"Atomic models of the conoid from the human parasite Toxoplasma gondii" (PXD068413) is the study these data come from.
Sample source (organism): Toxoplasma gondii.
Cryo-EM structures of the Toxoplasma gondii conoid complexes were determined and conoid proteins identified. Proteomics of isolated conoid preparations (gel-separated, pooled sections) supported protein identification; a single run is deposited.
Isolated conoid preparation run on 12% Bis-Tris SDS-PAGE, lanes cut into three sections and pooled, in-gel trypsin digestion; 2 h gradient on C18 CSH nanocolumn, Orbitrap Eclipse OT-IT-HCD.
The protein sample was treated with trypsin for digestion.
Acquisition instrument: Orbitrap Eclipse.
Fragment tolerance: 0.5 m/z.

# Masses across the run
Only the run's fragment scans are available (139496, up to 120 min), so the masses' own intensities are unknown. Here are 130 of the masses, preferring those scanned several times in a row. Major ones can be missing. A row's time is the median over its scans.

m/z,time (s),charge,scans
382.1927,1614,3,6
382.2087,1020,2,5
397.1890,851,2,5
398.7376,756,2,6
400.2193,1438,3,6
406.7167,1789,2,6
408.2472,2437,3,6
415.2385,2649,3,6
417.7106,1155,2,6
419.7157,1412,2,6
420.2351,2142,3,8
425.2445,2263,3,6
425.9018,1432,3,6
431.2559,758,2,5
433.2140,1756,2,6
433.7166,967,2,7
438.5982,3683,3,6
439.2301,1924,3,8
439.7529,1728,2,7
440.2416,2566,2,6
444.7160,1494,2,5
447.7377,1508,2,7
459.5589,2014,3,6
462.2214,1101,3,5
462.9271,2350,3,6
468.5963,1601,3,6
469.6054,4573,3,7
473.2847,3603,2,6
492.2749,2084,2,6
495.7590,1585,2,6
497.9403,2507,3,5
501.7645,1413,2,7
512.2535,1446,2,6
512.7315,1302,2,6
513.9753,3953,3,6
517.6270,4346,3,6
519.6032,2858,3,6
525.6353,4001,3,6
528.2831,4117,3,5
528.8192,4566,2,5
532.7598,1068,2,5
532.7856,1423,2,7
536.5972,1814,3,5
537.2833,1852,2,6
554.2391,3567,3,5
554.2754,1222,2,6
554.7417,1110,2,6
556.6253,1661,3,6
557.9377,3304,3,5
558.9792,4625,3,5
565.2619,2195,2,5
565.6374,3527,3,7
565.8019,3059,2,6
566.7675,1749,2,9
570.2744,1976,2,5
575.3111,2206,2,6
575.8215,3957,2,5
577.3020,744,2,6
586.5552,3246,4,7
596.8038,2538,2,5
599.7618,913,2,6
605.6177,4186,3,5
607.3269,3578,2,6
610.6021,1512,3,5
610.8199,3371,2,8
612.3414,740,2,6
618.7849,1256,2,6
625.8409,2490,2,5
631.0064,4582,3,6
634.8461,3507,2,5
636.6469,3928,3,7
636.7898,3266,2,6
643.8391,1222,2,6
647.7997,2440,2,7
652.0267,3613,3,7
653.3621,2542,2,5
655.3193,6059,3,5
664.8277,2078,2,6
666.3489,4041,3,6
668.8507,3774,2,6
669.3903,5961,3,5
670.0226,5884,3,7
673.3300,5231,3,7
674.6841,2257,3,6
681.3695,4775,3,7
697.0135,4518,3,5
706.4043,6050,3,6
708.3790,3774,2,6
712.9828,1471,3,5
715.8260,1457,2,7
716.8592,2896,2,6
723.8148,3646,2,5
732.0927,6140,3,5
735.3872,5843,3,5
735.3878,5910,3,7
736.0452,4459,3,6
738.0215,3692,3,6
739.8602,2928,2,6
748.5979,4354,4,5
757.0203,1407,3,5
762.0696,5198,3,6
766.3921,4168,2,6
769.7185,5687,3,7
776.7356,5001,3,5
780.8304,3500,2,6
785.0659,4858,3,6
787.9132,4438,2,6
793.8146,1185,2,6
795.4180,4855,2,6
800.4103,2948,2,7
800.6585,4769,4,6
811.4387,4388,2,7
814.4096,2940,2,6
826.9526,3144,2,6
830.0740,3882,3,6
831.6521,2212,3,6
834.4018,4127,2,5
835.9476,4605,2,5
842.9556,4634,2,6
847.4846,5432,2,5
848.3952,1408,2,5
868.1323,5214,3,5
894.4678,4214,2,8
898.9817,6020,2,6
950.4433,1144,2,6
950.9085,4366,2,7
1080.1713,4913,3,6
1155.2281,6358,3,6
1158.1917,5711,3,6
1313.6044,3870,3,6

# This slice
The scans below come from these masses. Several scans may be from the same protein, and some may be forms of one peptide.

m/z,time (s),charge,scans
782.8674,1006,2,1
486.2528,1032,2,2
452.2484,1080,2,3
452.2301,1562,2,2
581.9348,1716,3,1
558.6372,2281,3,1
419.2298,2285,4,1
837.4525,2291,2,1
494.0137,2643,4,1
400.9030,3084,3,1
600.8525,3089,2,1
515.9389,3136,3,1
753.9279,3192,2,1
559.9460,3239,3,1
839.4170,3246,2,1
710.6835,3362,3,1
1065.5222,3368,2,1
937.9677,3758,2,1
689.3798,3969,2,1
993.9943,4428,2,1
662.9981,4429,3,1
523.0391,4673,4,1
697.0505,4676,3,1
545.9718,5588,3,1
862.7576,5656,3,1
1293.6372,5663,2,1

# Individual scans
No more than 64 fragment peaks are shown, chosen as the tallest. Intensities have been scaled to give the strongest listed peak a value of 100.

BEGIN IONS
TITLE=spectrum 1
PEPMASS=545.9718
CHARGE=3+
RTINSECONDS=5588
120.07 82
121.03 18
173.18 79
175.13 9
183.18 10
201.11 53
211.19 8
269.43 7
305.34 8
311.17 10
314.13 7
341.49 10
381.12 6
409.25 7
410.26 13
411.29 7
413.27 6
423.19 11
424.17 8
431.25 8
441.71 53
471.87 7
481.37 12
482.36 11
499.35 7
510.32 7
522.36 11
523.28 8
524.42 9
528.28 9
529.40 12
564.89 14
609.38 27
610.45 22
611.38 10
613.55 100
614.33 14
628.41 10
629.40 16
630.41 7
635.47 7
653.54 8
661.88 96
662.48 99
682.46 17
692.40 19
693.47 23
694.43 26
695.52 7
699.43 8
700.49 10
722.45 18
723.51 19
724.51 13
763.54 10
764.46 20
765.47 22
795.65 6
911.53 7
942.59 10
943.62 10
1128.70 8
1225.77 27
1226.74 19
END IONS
Ranked matches: {"TVLPPADFLHAWLR": 0.99}
From: Zinc finger protein (TGME49_201220, A0A125YV87)
Fragment ions: 120.07 [imm(F)], 173.18 [a2], 175.13 [y1], 183.18 [b2-H2O], 201.11 [b2], 314.13 [b3], 409.25 [y10+++], 441.71 [y11+++], 471.87 [y7++], 528.28 [y4-NH3], 529.40 [y8++], 564.89 [y9++], 613.55 [y10++], 661.88 [y11++], 682.46 [y5], 694.43 [b7], 695.52 [b7 isotope], 722.45 [b13-H2O++], 795.65 [y6], 942.59 [y7], 1128.70 [y9], 1225.77 [y10], 1226.74 [y10 isotope]

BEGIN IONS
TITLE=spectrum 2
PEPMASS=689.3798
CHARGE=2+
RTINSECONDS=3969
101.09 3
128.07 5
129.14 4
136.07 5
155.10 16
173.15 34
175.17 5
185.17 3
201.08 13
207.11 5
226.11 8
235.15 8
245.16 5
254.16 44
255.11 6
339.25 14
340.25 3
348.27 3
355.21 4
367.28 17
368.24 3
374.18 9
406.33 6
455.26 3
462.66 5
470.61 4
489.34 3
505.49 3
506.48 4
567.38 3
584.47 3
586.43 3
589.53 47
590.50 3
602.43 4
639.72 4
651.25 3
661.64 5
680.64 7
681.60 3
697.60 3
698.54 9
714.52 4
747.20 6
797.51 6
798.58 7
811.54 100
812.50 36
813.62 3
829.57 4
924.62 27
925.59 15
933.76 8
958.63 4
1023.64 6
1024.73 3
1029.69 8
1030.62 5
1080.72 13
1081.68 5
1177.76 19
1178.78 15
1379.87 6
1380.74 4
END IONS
Ranked matches: {"VTPGVLPQYTFR": 0.99}
From: Zinc finger protein (TGME49_201220, A0A125YV87)
Fragment ions: 136.07 [imm(Y)], 173.15 [a2], 175.17 [y1], 201.08 [b2], 355.21 [b4], 567.38 [b6], 586.43 [y4], 589.53 [y10++], 680.64 [parent-H2O++], 714.52 [y5], 811.54 [y6], 812.50 [y6 isotope], 924.62 [y7], 925.59 [y7 isotope], 1023.64 [y8], 1024.73 [y8 isotope], 1080.72 [y9], 1081.68 [y9 isotope], 1177.76 [y10], 1178.78 [y10 isotope]

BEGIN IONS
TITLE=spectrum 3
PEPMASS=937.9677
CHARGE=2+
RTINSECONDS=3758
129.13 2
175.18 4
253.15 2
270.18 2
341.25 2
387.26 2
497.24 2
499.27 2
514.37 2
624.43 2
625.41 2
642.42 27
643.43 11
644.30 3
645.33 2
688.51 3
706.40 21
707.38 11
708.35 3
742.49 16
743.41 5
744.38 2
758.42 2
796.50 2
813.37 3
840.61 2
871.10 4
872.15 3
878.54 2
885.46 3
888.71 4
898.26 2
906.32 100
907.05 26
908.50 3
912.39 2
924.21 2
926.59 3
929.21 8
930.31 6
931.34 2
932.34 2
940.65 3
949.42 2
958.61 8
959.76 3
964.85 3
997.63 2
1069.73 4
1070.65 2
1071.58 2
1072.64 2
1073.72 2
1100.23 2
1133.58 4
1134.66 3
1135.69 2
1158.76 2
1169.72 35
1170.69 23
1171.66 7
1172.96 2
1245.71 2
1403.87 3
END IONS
Ranked matches: {"LRDELDALAGDPSM(ox)LSR": 0.99}
From: Zinc finger protein (TGME49_201220, A0A125YV87)
Fragment ions: 175.18 [y1], 497.24 [b4-NH3], 514.37 [b4], 688.51 [y6-H2O], 706.40 [y6], 707.38 [y6 isotope], 742.49 [b6], 743.41 [b6 isotope], 796.50 [b7-NH3], 813.37 [b7], 878.54 [y8], 908.50 [b8-H2O], 926.59 [b8], 929.21 [parent-H2O++], 997.63 [b9], 1133.58 [y11], 1134.66 [y11 isotope], 1169.72 [b11], 1170.69 [b11 isotope]

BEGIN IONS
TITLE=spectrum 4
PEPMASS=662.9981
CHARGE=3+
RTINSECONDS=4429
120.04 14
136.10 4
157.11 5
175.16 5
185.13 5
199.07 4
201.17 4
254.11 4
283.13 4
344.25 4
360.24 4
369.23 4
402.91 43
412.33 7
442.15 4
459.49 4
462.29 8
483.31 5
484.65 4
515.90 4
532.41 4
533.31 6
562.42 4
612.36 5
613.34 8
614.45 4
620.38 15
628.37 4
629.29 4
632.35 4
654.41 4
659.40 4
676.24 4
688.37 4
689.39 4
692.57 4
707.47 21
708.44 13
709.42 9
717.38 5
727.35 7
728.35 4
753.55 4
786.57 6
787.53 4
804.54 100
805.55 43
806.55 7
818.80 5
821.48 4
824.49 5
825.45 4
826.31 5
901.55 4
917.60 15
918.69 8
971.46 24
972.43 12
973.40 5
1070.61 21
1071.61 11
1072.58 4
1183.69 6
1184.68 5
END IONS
Ranked matches: {"GGPAEAEDPFVLPSSAVSTR": 0.99}
From: Zinc finger protein (TGME49_201220, A0A125YV87)
Fragment ions: 120.04 [imm(F)], 175.16 [y1], 283.13 [b4], 402.91 [y8++], 412.33 [b5], 462.29 [y4], 483.31 [b6], 533.31 [y5], 612.36 [b7], 620.38 [y6], 688.37 [y13++], 707.47 [y7], 727.35 [b8], 728.35 [b8 isotope], 786.57 [y8-H2O], 804.54 [y8], 805.55 [y8 isotope], 824.49 [b9], 917.60 [y9], 918.69 [y9 isotope], 971.46 [b10], 972.43 [b10 isotope], 1070.61 [b11], 1071.61 [b11 isotope], 1183.69 [b12], 1184.68 [b12 isotope]

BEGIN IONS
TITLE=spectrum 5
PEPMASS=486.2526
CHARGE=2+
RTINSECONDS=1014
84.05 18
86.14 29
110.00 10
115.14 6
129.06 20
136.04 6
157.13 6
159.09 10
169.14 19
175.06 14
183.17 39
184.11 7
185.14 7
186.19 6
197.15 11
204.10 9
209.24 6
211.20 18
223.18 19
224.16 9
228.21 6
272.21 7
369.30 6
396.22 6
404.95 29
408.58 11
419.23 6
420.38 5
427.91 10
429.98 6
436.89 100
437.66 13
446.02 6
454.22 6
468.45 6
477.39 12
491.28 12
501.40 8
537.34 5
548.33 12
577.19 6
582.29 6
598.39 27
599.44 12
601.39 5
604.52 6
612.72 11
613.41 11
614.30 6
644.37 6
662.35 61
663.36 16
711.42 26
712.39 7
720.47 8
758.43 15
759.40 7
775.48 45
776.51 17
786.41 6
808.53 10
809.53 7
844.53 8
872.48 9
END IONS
Ranked matches: {"VPLNEM(ox)PR": 0.98}
From: Zinc finger protein (TGME49_201220, A0A125YV87)
Fragment ions: 86.14 [imm(L/I)], 157.13 [y1-H2O], 169.14 [a2], 175.06 [y1], 197.15 [b2], 272.21 [y2], 419.23 [y3], 427.91 [y7-H2O++], 436.89 [y7++], 477.39 [parent-H2O++], 548.33 [y4], 644.37 [y5-H2O], 662.35 [y5], 663.36 [y5 isotope], 758.43 [y6-NH3], 759.40 [y6-NH3 isotope], 775.48 [y6], 776.51 [y6 isotope], 872.48 [y7]

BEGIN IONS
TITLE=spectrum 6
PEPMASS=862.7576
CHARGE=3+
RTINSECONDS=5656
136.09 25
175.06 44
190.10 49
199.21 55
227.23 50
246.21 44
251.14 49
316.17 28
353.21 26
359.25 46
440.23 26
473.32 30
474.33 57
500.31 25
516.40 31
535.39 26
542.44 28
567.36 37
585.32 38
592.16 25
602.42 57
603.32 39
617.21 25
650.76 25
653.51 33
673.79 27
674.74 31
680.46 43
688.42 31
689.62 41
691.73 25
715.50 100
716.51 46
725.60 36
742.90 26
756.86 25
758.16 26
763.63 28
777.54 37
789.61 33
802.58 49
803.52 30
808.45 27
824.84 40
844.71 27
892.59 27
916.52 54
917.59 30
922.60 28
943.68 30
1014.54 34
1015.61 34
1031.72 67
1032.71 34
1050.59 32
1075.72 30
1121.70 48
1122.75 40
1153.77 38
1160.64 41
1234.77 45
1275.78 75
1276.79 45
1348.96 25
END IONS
Ranked matches: {"LLTYSFVDTASLDEDNSLQDIAR": 0.99}
From: Zinc finger protein (TGME49_201220, A0A125YV87)
Fragment ions: 136.09 [imm(Y)], 175.06 [y1], 199.21 [a2], 227.23 [b2], 246.21 [y2], 359.25 [y3], 473.32 [b4-H2O], 474.33 [y4], 516.40 [y9++], 602.42 [y5], 715.50 [y6], 716.51 [y6 isotope], 725.60 [b6], 802.58 [y7], 803.52 [y7 isotope], 824.84 [y15++], 916.52 [y8], 917.59 [y8 isotope], 1031.72 [y9], 1032.71 [y9 isotope], 1160.64 [y10], 1275.78 [y11], 1276.79 [y11 isotope]

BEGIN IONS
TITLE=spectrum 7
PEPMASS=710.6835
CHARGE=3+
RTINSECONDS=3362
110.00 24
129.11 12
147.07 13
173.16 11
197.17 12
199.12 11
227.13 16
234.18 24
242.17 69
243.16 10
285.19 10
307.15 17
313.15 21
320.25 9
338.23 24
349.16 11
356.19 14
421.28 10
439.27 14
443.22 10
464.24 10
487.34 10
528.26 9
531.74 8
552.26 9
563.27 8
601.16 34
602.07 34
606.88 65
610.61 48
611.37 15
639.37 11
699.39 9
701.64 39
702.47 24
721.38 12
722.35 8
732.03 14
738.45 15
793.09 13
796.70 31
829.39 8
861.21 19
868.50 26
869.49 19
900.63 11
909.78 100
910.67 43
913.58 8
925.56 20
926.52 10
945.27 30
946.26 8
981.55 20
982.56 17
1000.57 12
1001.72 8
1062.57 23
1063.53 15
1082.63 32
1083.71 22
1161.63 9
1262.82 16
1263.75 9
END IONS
Ranked matches: {"GALAPEESLTVHYQAVDDSK": 0.99}
From: Zinc finger protein (TGME49_201220, A0A125YV87)
Fragment ions: 110.00 [imm(H)], 129.11 [b2], 147.07 [y1], 234.18 [y2], 242.17 [b3], 285.19 [a4], 313.15 [b4], 349.16 [y3], 464.24 [y4], 531.74 [y9++ or y14+++], 563.27 [y5], 606.88 [y16+++], 732.03 [y13++], 796.70 [y14++], 861.21 [y15++], 868.50 [b9], 869.49 [b9 isotope], 900.63 [y16-H2O++], 909.78 [y16++], 925.56 [y8], 926.52 [y8 isotope], 945.27 [y17++], 1062.57 [y9], 1063.53 [y9 isotope], 1161.63 [y10]

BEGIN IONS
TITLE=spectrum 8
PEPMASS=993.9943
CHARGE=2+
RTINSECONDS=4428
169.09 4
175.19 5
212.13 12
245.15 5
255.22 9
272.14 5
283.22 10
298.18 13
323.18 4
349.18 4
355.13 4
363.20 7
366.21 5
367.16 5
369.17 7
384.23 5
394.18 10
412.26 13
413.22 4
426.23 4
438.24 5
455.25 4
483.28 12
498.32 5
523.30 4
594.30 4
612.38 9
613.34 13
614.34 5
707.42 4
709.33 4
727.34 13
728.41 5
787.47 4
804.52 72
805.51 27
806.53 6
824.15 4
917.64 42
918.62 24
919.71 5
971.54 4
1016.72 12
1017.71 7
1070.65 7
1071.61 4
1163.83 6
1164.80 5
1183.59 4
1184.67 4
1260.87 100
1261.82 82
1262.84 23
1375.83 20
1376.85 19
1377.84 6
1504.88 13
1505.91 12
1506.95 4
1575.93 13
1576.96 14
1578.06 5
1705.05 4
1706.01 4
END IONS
The same neutral mass as scan 4, at another charge and at about the same time. Shared peaks include that scan's b8, b10, b11, b12, y1, y7, y8 and y9.
Ranked matches: {"GGPAEAEDPFVLPSSAVSTR": 0.99}
From: Zinc finger protein (TGME49_201220, A0A125YV87)
Fragment ions: 175.19 [y1], 212.13 [b3], 255.22 [a4], 283.22 [b4], 363.20 [y3], 384.23 [a5], 394.18 [b5-H2O], 412.26 [b5], 413.22 [b5 isotope], 455.25 [a6], 483.28 [b6], 594.30 [b7-H2O], 612.38 [b7], 707.42 [y7], 709.33 [b8-H2O], 727.34 [b8], 728.41 [b8 isotope], 787.47 [y8-NH3], 804.52 [y8], 805.51 [y8 isotope], 917.64 [y9], 918.62 [y9 isotope], 971.54 [b10], 1016.72 [y10], 1017.71 [y10 isotope], 1070.65 [b11], 1071.61 [b11 isotope], 1163.83 [y11], 1164.80 [y11 isotope], 1183.59 [b12], 1260.87 [y12], 1261.82 [y12 isotope], 1375.83 [y13], 1376.85 [y13 isotope], 1504.88 [y14], 1505.91 [y14 isotope], 1575.93 [y15], 1576.96 [y15 isotope], 1705.05 [y16], 1706.01 [y16 isotope]

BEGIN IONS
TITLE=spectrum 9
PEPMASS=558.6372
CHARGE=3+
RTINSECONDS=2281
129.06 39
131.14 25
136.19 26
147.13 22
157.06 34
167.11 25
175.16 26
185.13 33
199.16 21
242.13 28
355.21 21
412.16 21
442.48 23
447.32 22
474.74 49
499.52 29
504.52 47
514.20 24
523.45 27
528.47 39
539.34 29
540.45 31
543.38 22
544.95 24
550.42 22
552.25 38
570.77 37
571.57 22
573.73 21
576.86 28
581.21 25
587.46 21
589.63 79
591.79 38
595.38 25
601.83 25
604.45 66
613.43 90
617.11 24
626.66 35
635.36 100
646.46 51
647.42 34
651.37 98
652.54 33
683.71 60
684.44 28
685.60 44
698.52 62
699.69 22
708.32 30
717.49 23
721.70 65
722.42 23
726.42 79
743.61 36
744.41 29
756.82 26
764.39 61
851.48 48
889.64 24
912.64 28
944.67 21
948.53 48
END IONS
Ranked matches: {"NSRPASLPSIFGDGKK": 0.99}
From: Zinc finger protein (TGME49_201220, A0A125YV87)
Fragment ions: 147.13 [y1], 412.16 [b8++], 447.32 [y4], 474.74 [y9++], 576.86 [b11-H2O++], 595.38 [b6-H2O], 613.43 [b6], 651.37 [y6], 652.54 [y6 isotope], 708.32 [b7-H2O], 726.42 [b7], 764.39 [y7 or b15++], 851.48 [y8], 948.53 [y9]

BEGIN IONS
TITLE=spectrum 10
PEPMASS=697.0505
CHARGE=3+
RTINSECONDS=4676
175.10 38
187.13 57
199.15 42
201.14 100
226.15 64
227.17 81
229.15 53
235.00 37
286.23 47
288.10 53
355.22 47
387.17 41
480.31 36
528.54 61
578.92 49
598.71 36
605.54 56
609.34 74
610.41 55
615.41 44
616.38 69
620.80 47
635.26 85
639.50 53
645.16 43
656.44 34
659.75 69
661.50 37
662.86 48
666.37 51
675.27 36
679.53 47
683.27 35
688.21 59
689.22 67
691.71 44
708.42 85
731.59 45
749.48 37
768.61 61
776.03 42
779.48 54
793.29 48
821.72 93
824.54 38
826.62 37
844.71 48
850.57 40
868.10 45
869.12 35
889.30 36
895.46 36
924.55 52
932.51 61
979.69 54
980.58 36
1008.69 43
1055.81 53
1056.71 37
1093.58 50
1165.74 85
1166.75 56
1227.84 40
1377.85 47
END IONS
Ranked matches: {"LLQAWHIATPHLVSAFER": 0.99}
From: Zinc finger protein (TGME49_201220, A0A125YV87)
Fragment ions: 175.10 [y1], 199.15 [a2], 227.17 [b2], 355.22 [b3], 528.54 [y9++], 578.92 [y10++], 609.34 [y5], 659.75 [y17+++], 708.42 [y6], 749.48 [b6], 868.10 [y15++], 1227.84 [y11]

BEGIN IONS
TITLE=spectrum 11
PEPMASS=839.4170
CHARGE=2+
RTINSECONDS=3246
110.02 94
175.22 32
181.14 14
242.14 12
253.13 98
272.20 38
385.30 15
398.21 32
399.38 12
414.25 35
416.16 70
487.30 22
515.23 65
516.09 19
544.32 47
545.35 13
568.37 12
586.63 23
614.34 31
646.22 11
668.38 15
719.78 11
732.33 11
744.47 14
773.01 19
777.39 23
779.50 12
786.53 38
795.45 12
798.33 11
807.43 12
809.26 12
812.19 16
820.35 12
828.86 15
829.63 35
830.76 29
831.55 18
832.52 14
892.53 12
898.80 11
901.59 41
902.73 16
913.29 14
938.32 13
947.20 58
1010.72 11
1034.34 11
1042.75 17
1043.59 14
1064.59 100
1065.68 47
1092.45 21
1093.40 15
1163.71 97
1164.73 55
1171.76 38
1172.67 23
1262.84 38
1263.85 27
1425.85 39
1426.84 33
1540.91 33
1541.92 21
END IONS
Ranked matches: {"HDYVVYDSSQVLPR": 0.99}
From: Zinc finger protein (TGME49_201220, A0A125YV87)
Fragment ions: 175.22 [y1], 253.13 [b2], 272.20 [y2], 385.30 [y3], 398.21 [b3-H2O], 399.38 [b3-H2O isotope], 416.16 [b3], 487.30 [a4], 515.23 [b4], 516.09 [b4 isotope], 614.34 [b5], 777.39 [b6], 786.53 [y7], 892.53 [b7], 901.59 [y8], 902.73 [y8 isotope], 1064.59 [y9], 1065.68 [y9 isotope], 1163.71 [y10], 1164.73 [y10 isotope], 1262.84 [y11], 1263.85 [y11 isotope], 1425.85 [y12], 1426.84 [y12 isotope], 1540.91 [y13], 1541.92 [y13 isotope]

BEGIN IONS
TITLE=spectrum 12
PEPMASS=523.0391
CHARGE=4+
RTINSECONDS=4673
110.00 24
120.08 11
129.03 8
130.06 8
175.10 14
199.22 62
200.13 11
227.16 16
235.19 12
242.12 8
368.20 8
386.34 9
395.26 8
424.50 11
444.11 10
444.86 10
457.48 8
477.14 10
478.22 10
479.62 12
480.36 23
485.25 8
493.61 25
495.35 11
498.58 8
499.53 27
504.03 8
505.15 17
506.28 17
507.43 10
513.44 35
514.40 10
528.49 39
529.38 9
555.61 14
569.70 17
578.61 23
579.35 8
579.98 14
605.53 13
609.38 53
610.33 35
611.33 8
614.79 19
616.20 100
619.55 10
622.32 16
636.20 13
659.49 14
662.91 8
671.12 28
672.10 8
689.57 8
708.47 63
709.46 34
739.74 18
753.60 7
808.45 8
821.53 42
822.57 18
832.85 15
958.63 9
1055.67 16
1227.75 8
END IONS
The same neutral mass as scan 10, in a different charge state and at about the same time. Shared peaks include that scan's b2, y1, y5, y6, y9++, y11 and y17+++.
Ranked matches: {"LLQAWHIATPHLVSAFER": 0.99}
From: Zinc finger protein (TGME49_201220, A0A125YV87)
Fragment ions: 110.00 [imm(H)], 120.08 [imm(F)], 175.10 [y1], 199.22 [a2], 227.16 [b2], 386.34 [y10+++], 493.61 [y13+++], 528.49 [y9++], 555.61 [y14+++], 605.53 [y11-H2O++], 609.38 [y5], 614.79 [y11++], 659.49 [y17+++], 671.12 [y12++], 708.47 [y6], 709.46 [y6 isotope], 739.74 [y13++], 821.53 [y7], 822.57 [y7 isotope], 832.85 [y14++], 958.63 [y8], 1055.67 [y9], 1227.75 [y11]

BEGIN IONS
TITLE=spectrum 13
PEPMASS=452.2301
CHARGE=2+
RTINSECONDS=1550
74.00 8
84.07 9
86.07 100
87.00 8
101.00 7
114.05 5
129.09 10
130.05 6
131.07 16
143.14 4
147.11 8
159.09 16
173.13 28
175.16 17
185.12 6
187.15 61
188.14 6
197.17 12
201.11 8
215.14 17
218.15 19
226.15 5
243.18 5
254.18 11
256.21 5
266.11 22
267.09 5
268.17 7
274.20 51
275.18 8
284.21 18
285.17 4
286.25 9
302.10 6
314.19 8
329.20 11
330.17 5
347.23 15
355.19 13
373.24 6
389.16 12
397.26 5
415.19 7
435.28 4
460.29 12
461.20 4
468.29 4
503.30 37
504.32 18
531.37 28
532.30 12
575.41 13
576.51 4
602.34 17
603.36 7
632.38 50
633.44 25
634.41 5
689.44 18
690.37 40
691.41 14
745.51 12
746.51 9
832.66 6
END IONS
Ranked matches: {"(ac)-ATSVGGDVR": 0.95}
From: Zinc finger protein (TGME49_201220, A0A125YV87)
Fragment ions: 86.07 [a1], 114.05 [b1], 175.16 [y1], 187.15 [a2], 197.17 [b2-H2O], 215.14 [b2], 256.21 [y2-H2O], 274.20 [y2 or a3], 284.21 [b3-H2O], 302.10 [b3], 373.24 [a4], 389.16 [y3], 503.30 [y5], 602.34 [y6], 603.36 [y6 isotope], 689.44 [y7]

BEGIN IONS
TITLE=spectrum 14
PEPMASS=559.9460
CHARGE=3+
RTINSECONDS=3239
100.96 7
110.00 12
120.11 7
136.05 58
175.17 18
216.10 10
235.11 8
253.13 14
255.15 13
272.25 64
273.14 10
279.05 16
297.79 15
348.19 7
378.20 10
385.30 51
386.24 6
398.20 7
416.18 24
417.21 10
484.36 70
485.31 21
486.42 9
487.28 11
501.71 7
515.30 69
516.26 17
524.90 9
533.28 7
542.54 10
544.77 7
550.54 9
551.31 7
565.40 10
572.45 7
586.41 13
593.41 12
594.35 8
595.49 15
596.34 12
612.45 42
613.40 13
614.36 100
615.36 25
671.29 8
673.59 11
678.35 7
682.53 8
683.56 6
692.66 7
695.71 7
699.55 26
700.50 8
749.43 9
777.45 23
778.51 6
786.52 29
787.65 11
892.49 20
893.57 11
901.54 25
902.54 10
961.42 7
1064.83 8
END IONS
The same neutral mass as scan 11, in a different charge state and at about the same time. Recurring here: scan 11's b5, b6, b7, y1, y2, y3, y7 and y8.
Ranked matches: {"HDYVVYDSSQVLPR": 0.99}
From: Zinc finger protein (TGME49_201220, A0A125YV87)
Fragment ions: 136.05 [imm(Y)], 175.17 [y1], 235.11 [b2-H2O], 253.13 [b2], 272.25 [y2], 385.30 [y3], 386.24 [y3 isotope], 398.20 [b3-H2O], 416.18 [b3], 484.36 [y4], 485.31 [y4 isotope], 487.28 [a4], 515.30 [b4], 516.26 [b4 isotope], 524.90 [b9-H2O++], 586.41 [a5], 595.49 [y5-NH3], 612.45 [y5], 613.40 [y5 isotope], 614.36 [b5], 615.36 [b5 isotope], 682.53 [y6-NH3], 699.55 [y6], 700.50 [y6 isotope], 749.43 [a6], 777.45 [b6], 778.51 [b6 isotope], 786.52 [y7], 787.65 [y7 isotope], 892.49 [b7], 893.57 [b7 isotope], 901.54 [y8], 902.54 [y8 isotope], 961.42 [b8-H2O]

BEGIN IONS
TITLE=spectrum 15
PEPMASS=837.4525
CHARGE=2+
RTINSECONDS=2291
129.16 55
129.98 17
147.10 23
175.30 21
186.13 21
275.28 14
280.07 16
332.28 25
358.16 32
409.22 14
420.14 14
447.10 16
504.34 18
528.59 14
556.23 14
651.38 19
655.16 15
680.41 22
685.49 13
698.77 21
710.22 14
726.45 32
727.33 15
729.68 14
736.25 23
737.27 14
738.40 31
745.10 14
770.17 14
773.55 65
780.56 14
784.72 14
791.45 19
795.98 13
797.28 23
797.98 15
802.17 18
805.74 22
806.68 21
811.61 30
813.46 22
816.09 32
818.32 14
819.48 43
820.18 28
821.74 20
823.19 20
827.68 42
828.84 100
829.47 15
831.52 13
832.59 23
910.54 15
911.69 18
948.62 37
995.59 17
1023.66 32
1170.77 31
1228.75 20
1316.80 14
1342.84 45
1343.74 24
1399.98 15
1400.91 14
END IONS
Same neutral mass as scan 9, at another charge and at about the same time. The peaks in common include that scan's b7, y1, y6 and y9.
Ranked matches: {"NSRPASLPSIFGDGKK": 0.99}
From: Zinc finger protein (TGME49_201220, A0A125YV87)
Fragment ions: 129.16 [y1-H2O], 147.10 [y1], 275.28 [y2], 332.28 [y3], 358.16 [b3], 447.10 [y4 or b9-H2O++], 504.34 [y5], 651.38 [y6], 726.45 [b7], 727.33 [b7 isotope], 780.56 [y15++], 828.84 [parent-H2O++], 910.54 [b9], 948.62 [y9], 1023.66 [b10], 1170.77 [b11], 1316.80 [y13], 1342.84 [b13], 1343.74 [b13 isotope]

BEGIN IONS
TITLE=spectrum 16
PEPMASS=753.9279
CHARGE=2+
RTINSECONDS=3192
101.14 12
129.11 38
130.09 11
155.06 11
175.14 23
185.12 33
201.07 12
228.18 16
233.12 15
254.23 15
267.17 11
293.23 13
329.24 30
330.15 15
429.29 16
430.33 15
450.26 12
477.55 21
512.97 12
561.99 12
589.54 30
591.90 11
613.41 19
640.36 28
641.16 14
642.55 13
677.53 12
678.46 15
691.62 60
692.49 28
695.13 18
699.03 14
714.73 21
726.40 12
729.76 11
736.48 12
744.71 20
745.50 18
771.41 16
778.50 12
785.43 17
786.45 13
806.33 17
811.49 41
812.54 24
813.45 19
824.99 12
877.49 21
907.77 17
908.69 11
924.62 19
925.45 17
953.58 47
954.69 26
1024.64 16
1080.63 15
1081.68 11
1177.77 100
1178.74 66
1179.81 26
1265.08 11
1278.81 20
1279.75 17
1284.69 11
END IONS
Ranked matches: {"KVTPGVLPQYTFR as its M+1 isotope": 0.99}
From: Zinc finger protein (TGME49_201220, A0A125YV87)
Fragment ions: 101.14 [a1], 175.14 [y1], 228.18 [b2], 329.24 [b3], 589.54 [y10++], 677.53 [b7-H2O], 678.46 [b7-NH3], 744.71 [parent-H2O++], 811.49 [y6], 812.54 [y6 isotope], 924.62 [y7], 1080.63 [y9], 1081.68 [y9 isotope], 1177.77 [y10], 1178.74 [y10 isotope], 1278.81 [y11], 1279.75 [y11 isotope]

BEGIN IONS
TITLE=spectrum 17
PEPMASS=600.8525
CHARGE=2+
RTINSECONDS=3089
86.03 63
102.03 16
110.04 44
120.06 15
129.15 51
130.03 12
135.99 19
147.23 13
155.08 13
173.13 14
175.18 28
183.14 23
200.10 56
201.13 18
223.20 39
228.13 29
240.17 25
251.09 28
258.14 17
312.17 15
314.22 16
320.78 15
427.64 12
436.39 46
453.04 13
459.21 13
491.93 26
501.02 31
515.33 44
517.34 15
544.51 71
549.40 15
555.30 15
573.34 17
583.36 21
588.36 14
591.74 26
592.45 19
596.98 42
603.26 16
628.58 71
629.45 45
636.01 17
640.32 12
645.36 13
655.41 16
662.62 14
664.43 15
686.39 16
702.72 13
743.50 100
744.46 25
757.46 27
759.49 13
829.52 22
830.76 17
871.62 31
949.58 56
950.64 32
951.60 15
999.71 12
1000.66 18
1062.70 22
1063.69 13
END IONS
Ranked matches: {"LSEKDLGAVLR": 0.99}
From: Zinc finger protein (TGME49_201220, A0A125YV87)
Fragment ions: 173.13 [a2], 175.18 [y1], 183.14 [b2-H2O], 312.17 [b3-H2O], 436.39 [y8++], 501.02 [y9++], 515.33 [y5], 544.51 [y10++], 555.30 [b5-H2O], 573.34 [b5], 628.58 [y6], 686.39 [b6], 743.50 [y7], 744.46 [y7 isotope], 871.62 [y8], 1000.66 [y9]

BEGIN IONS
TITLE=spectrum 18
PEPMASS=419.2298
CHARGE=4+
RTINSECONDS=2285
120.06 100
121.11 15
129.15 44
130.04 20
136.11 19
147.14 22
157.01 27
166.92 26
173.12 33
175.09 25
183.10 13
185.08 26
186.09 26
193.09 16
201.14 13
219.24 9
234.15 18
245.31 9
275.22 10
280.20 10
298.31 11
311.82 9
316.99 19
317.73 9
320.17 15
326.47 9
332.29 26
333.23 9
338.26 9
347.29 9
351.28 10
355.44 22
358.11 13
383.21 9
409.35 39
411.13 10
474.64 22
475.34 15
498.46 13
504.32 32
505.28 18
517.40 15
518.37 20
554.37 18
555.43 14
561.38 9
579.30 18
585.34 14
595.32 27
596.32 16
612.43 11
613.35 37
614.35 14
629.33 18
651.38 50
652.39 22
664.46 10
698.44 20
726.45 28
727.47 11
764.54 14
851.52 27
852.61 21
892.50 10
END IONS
Same neutral mass as scan 9, at another charge and at about the same time. The peaks in common include that scan's b6, b7, y1, y6 and y8.
Ranked matches: {"NSRPASLPSIFGDGKK": 0.99}
From: Zinc finger protein (TGME49_201220, A0A125YV87)
Fragment ions: 120.06 [imm(F)], 129.15 [y1-H2O], 147.14 [y1], 185.08 [b2-NH3], 275.22 [y2], 332.29 [y3], 504.32 [y5], 595.32 [b6-H2O], 613.35 [b6], 651.38 [y6], 652.39 [y6 isotope], 698.44 [a7], 726.45 [b7], 727.47 [b7 isotope], 764.54 [y7 or b15++], 851.52 [y8], 892.50 [b9-H2O]

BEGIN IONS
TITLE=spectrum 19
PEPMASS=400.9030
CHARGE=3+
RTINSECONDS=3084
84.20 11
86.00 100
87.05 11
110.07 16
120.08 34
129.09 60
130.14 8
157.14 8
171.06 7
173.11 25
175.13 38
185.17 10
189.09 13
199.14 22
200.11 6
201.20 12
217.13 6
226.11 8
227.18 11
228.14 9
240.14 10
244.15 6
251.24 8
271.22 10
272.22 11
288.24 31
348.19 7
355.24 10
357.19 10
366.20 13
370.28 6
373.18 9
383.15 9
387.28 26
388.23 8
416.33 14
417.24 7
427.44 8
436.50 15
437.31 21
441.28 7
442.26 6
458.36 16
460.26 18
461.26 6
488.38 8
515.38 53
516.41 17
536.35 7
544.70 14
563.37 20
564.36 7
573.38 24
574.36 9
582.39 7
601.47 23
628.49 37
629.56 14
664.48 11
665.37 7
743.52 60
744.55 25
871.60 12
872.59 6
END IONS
Same neutral mass as scan 17, in a different charge state and at about the same time. Recurring here: scan 17's b5, y1, y5, y6, y7, y8, y8++ and y10++.
Ranked matches: {"LSEKDLGAVLR": 0.99}
From: Zinc finger protein (TGME49_201220, A0A125YV87)
Fragment ions: 86.00 [imm(L/I)], 157.14 [y1-H2O], 173.11 [a2], 175.13 [y1], 201.20 [b2], 271.22 [y2-NH3], 288.24 [y2], 370.28 [y3-NH3], 387.28 [y3], 388.23 [y3 isotope], 427.44 [y8-H2O++], 436.50 [y8++], 458.36 [y4 or b4], 515.38 [y5], 516.41 [y5 isotope], 544.70 [y10++], 573.38 [b5], 574.36 [b5 isotope], 628.49 [y6], 629.56 [y6 isotope], 743.52 [y7], 744.55 [y7 isotope], 871.60 [y8], 872.59 [y8 isotope]

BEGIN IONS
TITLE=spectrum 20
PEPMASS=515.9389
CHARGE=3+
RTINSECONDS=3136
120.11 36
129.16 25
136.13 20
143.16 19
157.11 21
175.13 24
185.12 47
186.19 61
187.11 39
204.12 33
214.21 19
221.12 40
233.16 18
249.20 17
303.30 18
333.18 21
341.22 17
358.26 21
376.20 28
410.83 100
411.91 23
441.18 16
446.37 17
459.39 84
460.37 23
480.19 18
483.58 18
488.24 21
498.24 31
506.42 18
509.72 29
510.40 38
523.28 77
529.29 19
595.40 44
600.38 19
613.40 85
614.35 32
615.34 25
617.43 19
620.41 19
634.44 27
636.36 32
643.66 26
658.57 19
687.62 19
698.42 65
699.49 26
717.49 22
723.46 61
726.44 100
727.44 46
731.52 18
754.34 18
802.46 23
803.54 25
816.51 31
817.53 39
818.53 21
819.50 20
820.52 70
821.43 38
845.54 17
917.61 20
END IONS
Compared with scan 9, this peptide measures about 128.09 Da lighter. Recurring here: scan 9's b6 and b7. Shifted by that mass, divided by the ion's charge: scan 9's y6 to 523.28 (y5 here), y8 to 723.46 (y7 here), y9 to 820.52 (y8 here), y9++ to 410.83 (y8++ here).
Ranked matches: {"NSRPASLPSIFGDGK": 0.99}
From: Zinc finger protein (TGME49_201220, A0A125YV87)
Fragment ions: 120.11 [imm(F)], 129.16 [y1-H2O], 185.12 [b2-NH3], 186.19 [y2-H2O], 204.12 [y2], 341.22 [b3-NH3], 358.26 [b3], 376.20 [y4], 410.83 [y8++], 523.28 [y5], 613.40 [b6], 636.36 [y6], 723.46 [y7], 726.44 [b7], 727.44 [b7 isotope], 802.46 [y8-H2O], 820.52 [y8], 821.43 [y8 isotope]

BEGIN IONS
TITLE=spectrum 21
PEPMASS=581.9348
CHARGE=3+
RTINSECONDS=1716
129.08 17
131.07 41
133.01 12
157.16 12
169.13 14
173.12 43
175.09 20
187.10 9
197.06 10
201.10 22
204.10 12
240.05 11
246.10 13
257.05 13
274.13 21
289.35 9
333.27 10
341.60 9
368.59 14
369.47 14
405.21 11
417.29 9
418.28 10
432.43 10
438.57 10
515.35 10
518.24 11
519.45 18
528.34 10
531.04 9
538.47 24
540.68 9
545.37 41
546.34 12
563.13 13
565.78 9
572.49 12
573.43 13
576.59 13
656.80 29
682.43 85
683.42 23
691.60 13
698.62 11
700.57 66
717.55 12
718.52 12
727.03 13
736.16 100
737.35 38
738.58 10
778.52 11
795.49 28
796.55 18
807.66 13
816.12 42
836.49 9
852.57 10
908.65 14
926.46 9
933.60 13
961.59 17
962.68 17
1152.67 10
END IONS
Ranked matches: {"LC(cam)ASC(cam)DELIHQQNR": 0.99}
From: Zinc finger protein (TGME49_201220, A0A125YV87)
Fragment ions: 157.16 [y1-H2O], 173.12 [b3++], 175.09 [y1], 246.10 [a2], 274.13 [b2], 289.35 [y2], 417.29 [y3], 519.45 [y8++], 528.34 [y4-NH3], 545.37 [y4], 546.34 [y4 isotope], 656.80 [y10++], 682.43 [y5], 683.42 [y5 isotope], 700.57 [y11++], 736.16 [y12++], 795.49 [y6], 796.55 [y6 isotope], 816.12 [y13++], 836.49 [b7], 908.65 [y7], 1152.67 [y9]

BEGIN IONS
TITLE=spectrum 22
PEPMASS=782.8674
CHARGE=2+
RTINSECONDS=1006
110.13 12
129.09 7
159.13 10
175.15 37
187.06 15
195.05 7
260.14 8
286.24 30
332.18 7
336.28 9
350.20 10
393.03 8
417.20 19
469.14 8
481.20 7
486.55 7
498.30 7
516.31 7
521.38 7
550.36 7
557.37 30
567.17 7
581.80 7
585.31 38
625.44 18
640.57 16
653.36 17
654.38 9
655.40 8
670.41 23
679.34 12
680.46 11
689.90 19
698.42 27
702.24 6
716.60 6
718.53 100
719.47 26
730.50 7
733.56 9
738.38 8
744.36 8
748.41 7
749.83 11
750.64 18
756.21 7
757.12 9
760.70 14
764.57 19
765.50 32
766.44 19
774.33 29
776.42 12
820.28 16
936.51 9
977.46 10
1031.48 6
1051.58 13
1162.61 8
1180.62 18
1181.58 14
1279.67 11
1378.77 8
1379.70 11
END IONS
Ranked matches: {"SVVVEDEKEAC(cam)GSR": 0.99}
From: Zinc finger protein (TGME49_201220, A0A125YV87)
Fragment ions: 159.13 [a2], 175.15 [y1], 187.06 [b2], 286.24 [b3], 550.36 [y5], 581.80 [y10-H2O++], 640.57 [y11++], 679.34 [y6], 689.90 [y12++], 936.51 [y8], 1051.58 [y9], 1162.61 [y10-H2O], 1180.62 [y10], 1181.58 [y10 isotope], 1279.67 [y11], 1378.77 [y12]

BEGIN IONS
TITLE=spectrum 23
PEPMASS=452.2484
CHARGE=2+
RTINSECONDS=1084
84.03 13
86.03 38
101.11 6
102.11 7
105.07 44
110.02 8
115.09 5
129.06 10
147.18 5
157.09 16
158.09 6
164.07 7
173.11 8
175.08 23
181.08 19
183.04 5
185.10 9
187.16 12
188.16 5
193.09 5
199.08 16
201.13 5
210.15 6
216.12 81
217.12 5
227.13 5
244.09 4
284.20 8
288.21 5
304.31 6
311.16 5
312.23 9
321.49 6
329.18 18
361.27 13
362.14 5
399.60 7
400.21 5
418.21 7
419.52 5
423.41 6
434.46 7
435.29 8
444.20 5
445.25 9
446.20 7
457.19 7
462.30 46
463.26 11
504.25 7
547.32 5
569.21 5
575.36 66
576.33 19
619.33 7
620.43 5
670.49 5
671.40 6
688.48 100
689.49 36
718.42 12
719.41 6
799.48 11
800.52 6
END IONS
Ranked matches: {"SQLLTGER": 0.98}
From: Zinc finger protein (TGME49_201220, A0A125YV87)
Fragment ions: 86.03 [imm(L/I)], 157.09 [y1-H2O], 175.08 [y1], 199.08 [b2-NH3], 216.12 [b2], 288.21 [y5++], 304.31 [y2], 311.16 [b3-H2O], 312.23 [b3-NH3], 329.18 [b3], 361.27 [y3], 445.25 [y4-NH3], 462.30 [y4], 463.26 [y4 isotope], 575.36 [y5], 576.33 [y5 isotope], 670.49 [y6-H2O], 671.40 [y6-NH3], 688.48 [y6], 689.49 [y6 isotope], 799.48 [y7-NH3], 800.52 [y7-NH3 isotope]

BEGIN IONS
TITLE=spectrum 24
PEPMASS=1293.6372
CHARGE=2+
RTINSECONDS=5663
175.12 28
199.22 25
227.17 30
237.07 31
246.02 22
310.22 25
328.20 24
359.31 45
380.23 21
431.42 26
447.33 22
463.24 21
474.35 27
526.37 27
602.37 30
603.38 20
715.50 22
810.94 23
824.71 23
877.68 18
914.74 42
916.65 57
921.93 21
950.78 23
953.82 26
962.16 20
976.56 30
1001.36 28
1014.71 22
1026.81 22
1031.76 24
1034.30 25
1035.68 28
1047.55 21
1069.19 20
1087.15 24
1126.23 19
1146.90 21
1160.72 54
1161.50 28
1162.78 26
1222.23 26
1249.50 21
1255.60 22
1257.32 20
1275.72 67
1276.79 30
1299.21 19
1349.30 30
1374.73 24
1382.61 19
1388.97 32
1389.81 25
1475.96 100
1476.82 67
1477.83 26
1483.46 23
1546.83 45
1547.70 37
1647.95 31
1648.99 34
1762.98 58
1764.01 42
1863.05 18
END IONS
The same neutral mass as scan 6, at another charge and at about the same time. Recurring here: that scan's y3, y4, y5, y6, y8, y9, y10 and y11.
Ranked matches: {"LLTYSFVDTASLDEDNSLQDIAR": 0.99}
From: Zinc finger protein (TGME49_201220, A0A125YV87)
Fragment ions: 175.12 [y1], 199.22 [a2], 227.17 [b2], 310.22 [b3-H2O], 328.20 [b3], 359.31 [y3], 474.35 [y4], 602.37 [y5], 715.50 [y6], 824.71 [b7 or y15++], 916.65 [y8], 1014.71 [y9-NH3], 1031.76 [y9], 1160.72 [y10], 1275.72 [y11], 1276.79 [y11 isotope], 1388.97 [y12], 1389.81 [y12 isotope], 1475.96 [y13], 1476.82 [y13 isotope], 1546.83 [y14], 1547.70 [y14 isotope], 1647.95 [y15], 1648.99 [y15 isotope], 1762.98 [y16], 1764.01 [y16 isotope]

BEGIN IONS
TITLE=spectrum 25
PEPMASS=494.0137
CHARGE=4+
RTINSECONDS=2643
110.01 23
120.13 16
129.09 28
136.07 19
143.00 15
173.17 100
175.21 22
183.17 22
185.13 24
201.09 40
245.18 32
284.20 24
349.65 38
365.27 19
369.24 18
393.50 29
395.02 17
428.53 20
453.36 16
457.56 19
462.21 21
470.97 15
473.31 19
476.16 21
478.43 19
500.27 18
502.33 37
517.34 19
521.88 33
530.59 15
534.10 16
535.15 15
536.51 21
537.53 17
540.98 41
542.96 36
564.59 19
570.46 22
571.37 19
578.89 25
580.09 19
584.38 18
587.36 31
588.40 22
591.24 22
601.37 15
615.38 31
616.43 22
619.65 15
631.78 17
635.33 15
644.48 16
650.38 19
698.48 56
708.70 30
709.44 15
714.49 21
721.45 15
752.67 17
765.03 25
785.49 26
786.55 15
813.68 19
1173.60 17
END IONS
Ranked matches: {"SLM(ox)PLNKPYQAVLHM(ox)AK": 0.99}
From: Zinc finger protein (TGME49_201220, A0A125YV87)
Fragment ions: 110.01 [imm(H)], 129.09 [y1-H2O], 136.07 [imm(Y)], 173.17 [a2], 183.17 [b2-H2O or y3++], 201.09 [b2], 365.27 [y3], 393.50 [y7++], 457.56 [y8++], 502.33 [y4], 521.88 [b9-H2O++], 542.96 [y14+++], 587.36 [y10++], 615.38 [y5], 708.70 [y12++], 714.49 [y6], 765.03 [y13++], 785.49 [y7], 786.55 [y7 isotope], 813.68 [y14++], 1173.60 [y10]

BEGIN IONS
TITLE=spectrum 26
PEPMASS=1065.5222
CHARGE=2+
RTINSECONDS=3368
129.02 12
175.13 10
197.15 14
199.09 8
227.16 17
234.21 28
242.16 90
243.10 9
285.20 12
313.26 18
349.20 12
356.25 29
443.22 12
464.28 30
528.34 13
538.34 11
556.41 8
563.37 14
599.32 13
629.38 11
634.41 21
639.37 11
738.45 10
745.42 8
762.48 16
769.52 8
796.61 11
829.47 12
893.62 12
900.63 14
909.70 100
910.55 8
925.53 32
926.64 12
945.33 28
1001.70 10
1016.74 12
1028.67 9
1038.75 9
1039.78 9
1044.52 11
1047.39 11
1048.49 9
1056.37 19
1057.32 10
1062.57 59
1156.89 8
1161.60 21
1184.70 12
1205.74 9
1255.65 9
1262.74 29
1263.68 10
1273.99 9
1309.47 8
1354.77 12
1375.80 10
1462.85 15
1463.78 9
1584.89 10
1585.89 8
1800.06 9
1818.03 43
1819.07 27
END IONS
Same neutral mass as scan 7, in a different charge state and at about the same time. The peaks in common include that scan's y4, y5, y8, y9, y10, y14++, y16++ and y17++.
Ranked matches: {"GALAPEESLTVHYQAVDDSK": 0.99}
From: Zinc finger protein (TGME49_201220, A0A125YV87)
Fragment ions: 129.02 [b2], 234.21 [y2], 242.16 [b3], 285.20 [a4], 313.26 [b4], 349.20 [y3], 464.28 [y4], 563.37 [y5], 634.41 [y6], 738.45 [b8-NH3], 745.42 [y7-NH3], 762.48 [y7], 796.61 [y14++], 900.63 [y16-H2O++], 909.70 [y16++], 925.53 [y8], 926.64 [y8 isotope], 945.33 [y17++], 1001.70 [y18++], 1044.52 [y9-H2O], 1062.57 [y9], 1161.60 [y10], 1205.74 [b12], 1262.74 [y11], 1263.68 [y11 isotope], 1375.80 [y12], 1462.85 [y13], 1463.78 [y13 isotope], 1818.03 [y16], 1819.07 [y16 isotope]

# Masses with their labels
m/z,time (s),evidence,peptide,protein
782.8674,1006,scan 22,SVVVEDEKEAC(cam)GSR,Zinc finger protein (A0A125YV87)
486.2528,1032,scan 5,VPLNEM(ox)PR,Zinc finger protein (A0A125YV87)
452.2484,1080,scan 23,SQLLTGER,Zinc finger protein (A0A125YV87)
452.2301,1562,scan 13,(ac)-ATSVGGDVR,Zinc finger protein (A0A125YV87)
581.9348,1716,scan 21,LC(cam)ASC(cam)DELIHQQNR,Zinc finger protein (A0A125YV87)
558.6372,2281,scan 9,NSRPASLPSIFGDGKK,Zinc finger protein (A0A125YV87)
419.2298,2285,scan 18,NSRPASLPSIFGDGKK,Zinc finger protein (A0A125YV87)
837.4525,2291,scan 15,NSRPASLPSIFGDGKK,Zinc finger protein (A0A125YV87)
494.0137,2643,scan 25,SLM(ox)PLNKPYQAVLHM(ox)AK,Zinc finger protein (A0A125YV87)
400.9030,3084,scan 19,LSEKDLGAVLR,Zinc finger protein (A0A125YV87)
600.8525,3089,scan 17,LSEKDLGAVLR,Zinc finger protein (A0A125YV87)
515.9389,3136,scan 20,NSRPASLPSIFGDGK,Zinc finger protein (A0A125YV87)
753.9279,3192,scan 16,KVTPGVLPQYTFR as its M+1 isotope,Zinc finger protein (A0A125YV87)
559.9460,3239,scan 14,HDYVVYDSSQVLPR,Zinc finger protein (A0A125YV87)
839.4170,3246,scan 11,HDYVVYDSSQVLPR,Zinc finger protein (A0A125YV87)
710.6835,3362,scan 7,GALAPEESLTVHYQAVDDSK,Zinc finger protein (A0A125YV87)
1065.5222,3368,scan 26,GALAPEESLTVHYQAVDDSK,Zinc finger protein (A0A125YV87)
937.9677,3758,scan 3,LRDELDALAGDPSM(ox)LSR,Zinc finger protein (A0A125YV87)
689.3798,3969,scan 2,VTPGVLPQYTFR,Zinc finger protein (A0A125YV87)
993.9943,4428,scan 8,GGPAEAEDPFVLPSSAVSTR,Zinc finger protein (A0A125YV87)
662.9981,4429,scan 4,GGPAEAEDPFVLPSSAVSTR,Zinc finger protein (A0A125YV87)
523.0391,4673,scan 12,LLQAWHIATPHLVSAFER,Zinc finger protein (A0A125YV87)
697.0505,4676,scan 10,LLQAWHIATPHLVSAFER,Zinc finger protein (A0A125YV87)
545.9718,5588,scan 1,TVLPPADFLHAWLR,Zinc finger protein (A0A125YV87)
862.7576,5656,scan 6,LLTYSFVDTASLDEDNSLQDIAR,Zinc finger protein (A0A125YV87)
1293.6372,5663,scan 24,LLTYSFVDTASLDEDNSLQDIAR,Zinc finger protein (A0A125YV87)

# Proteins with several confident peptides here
- Scans 1, 2, 3, 4, 5, 6, 7, 8, 9, 10, 11, 12, 13, 14, 15, 16, 17, 18, 19, 20, 21, 22, 23, 24, 25 and 26: 18 peptides of Zinc finger protein (TGME49_201220, A0A125YV87). These scans cover residues 2-21, 44-61, 67-89, 116-135, 152-159, 174-187, 202-221, 239-280, 319-332, 340-347, 402-418, 504-517 and 521-537 of its 603 residues.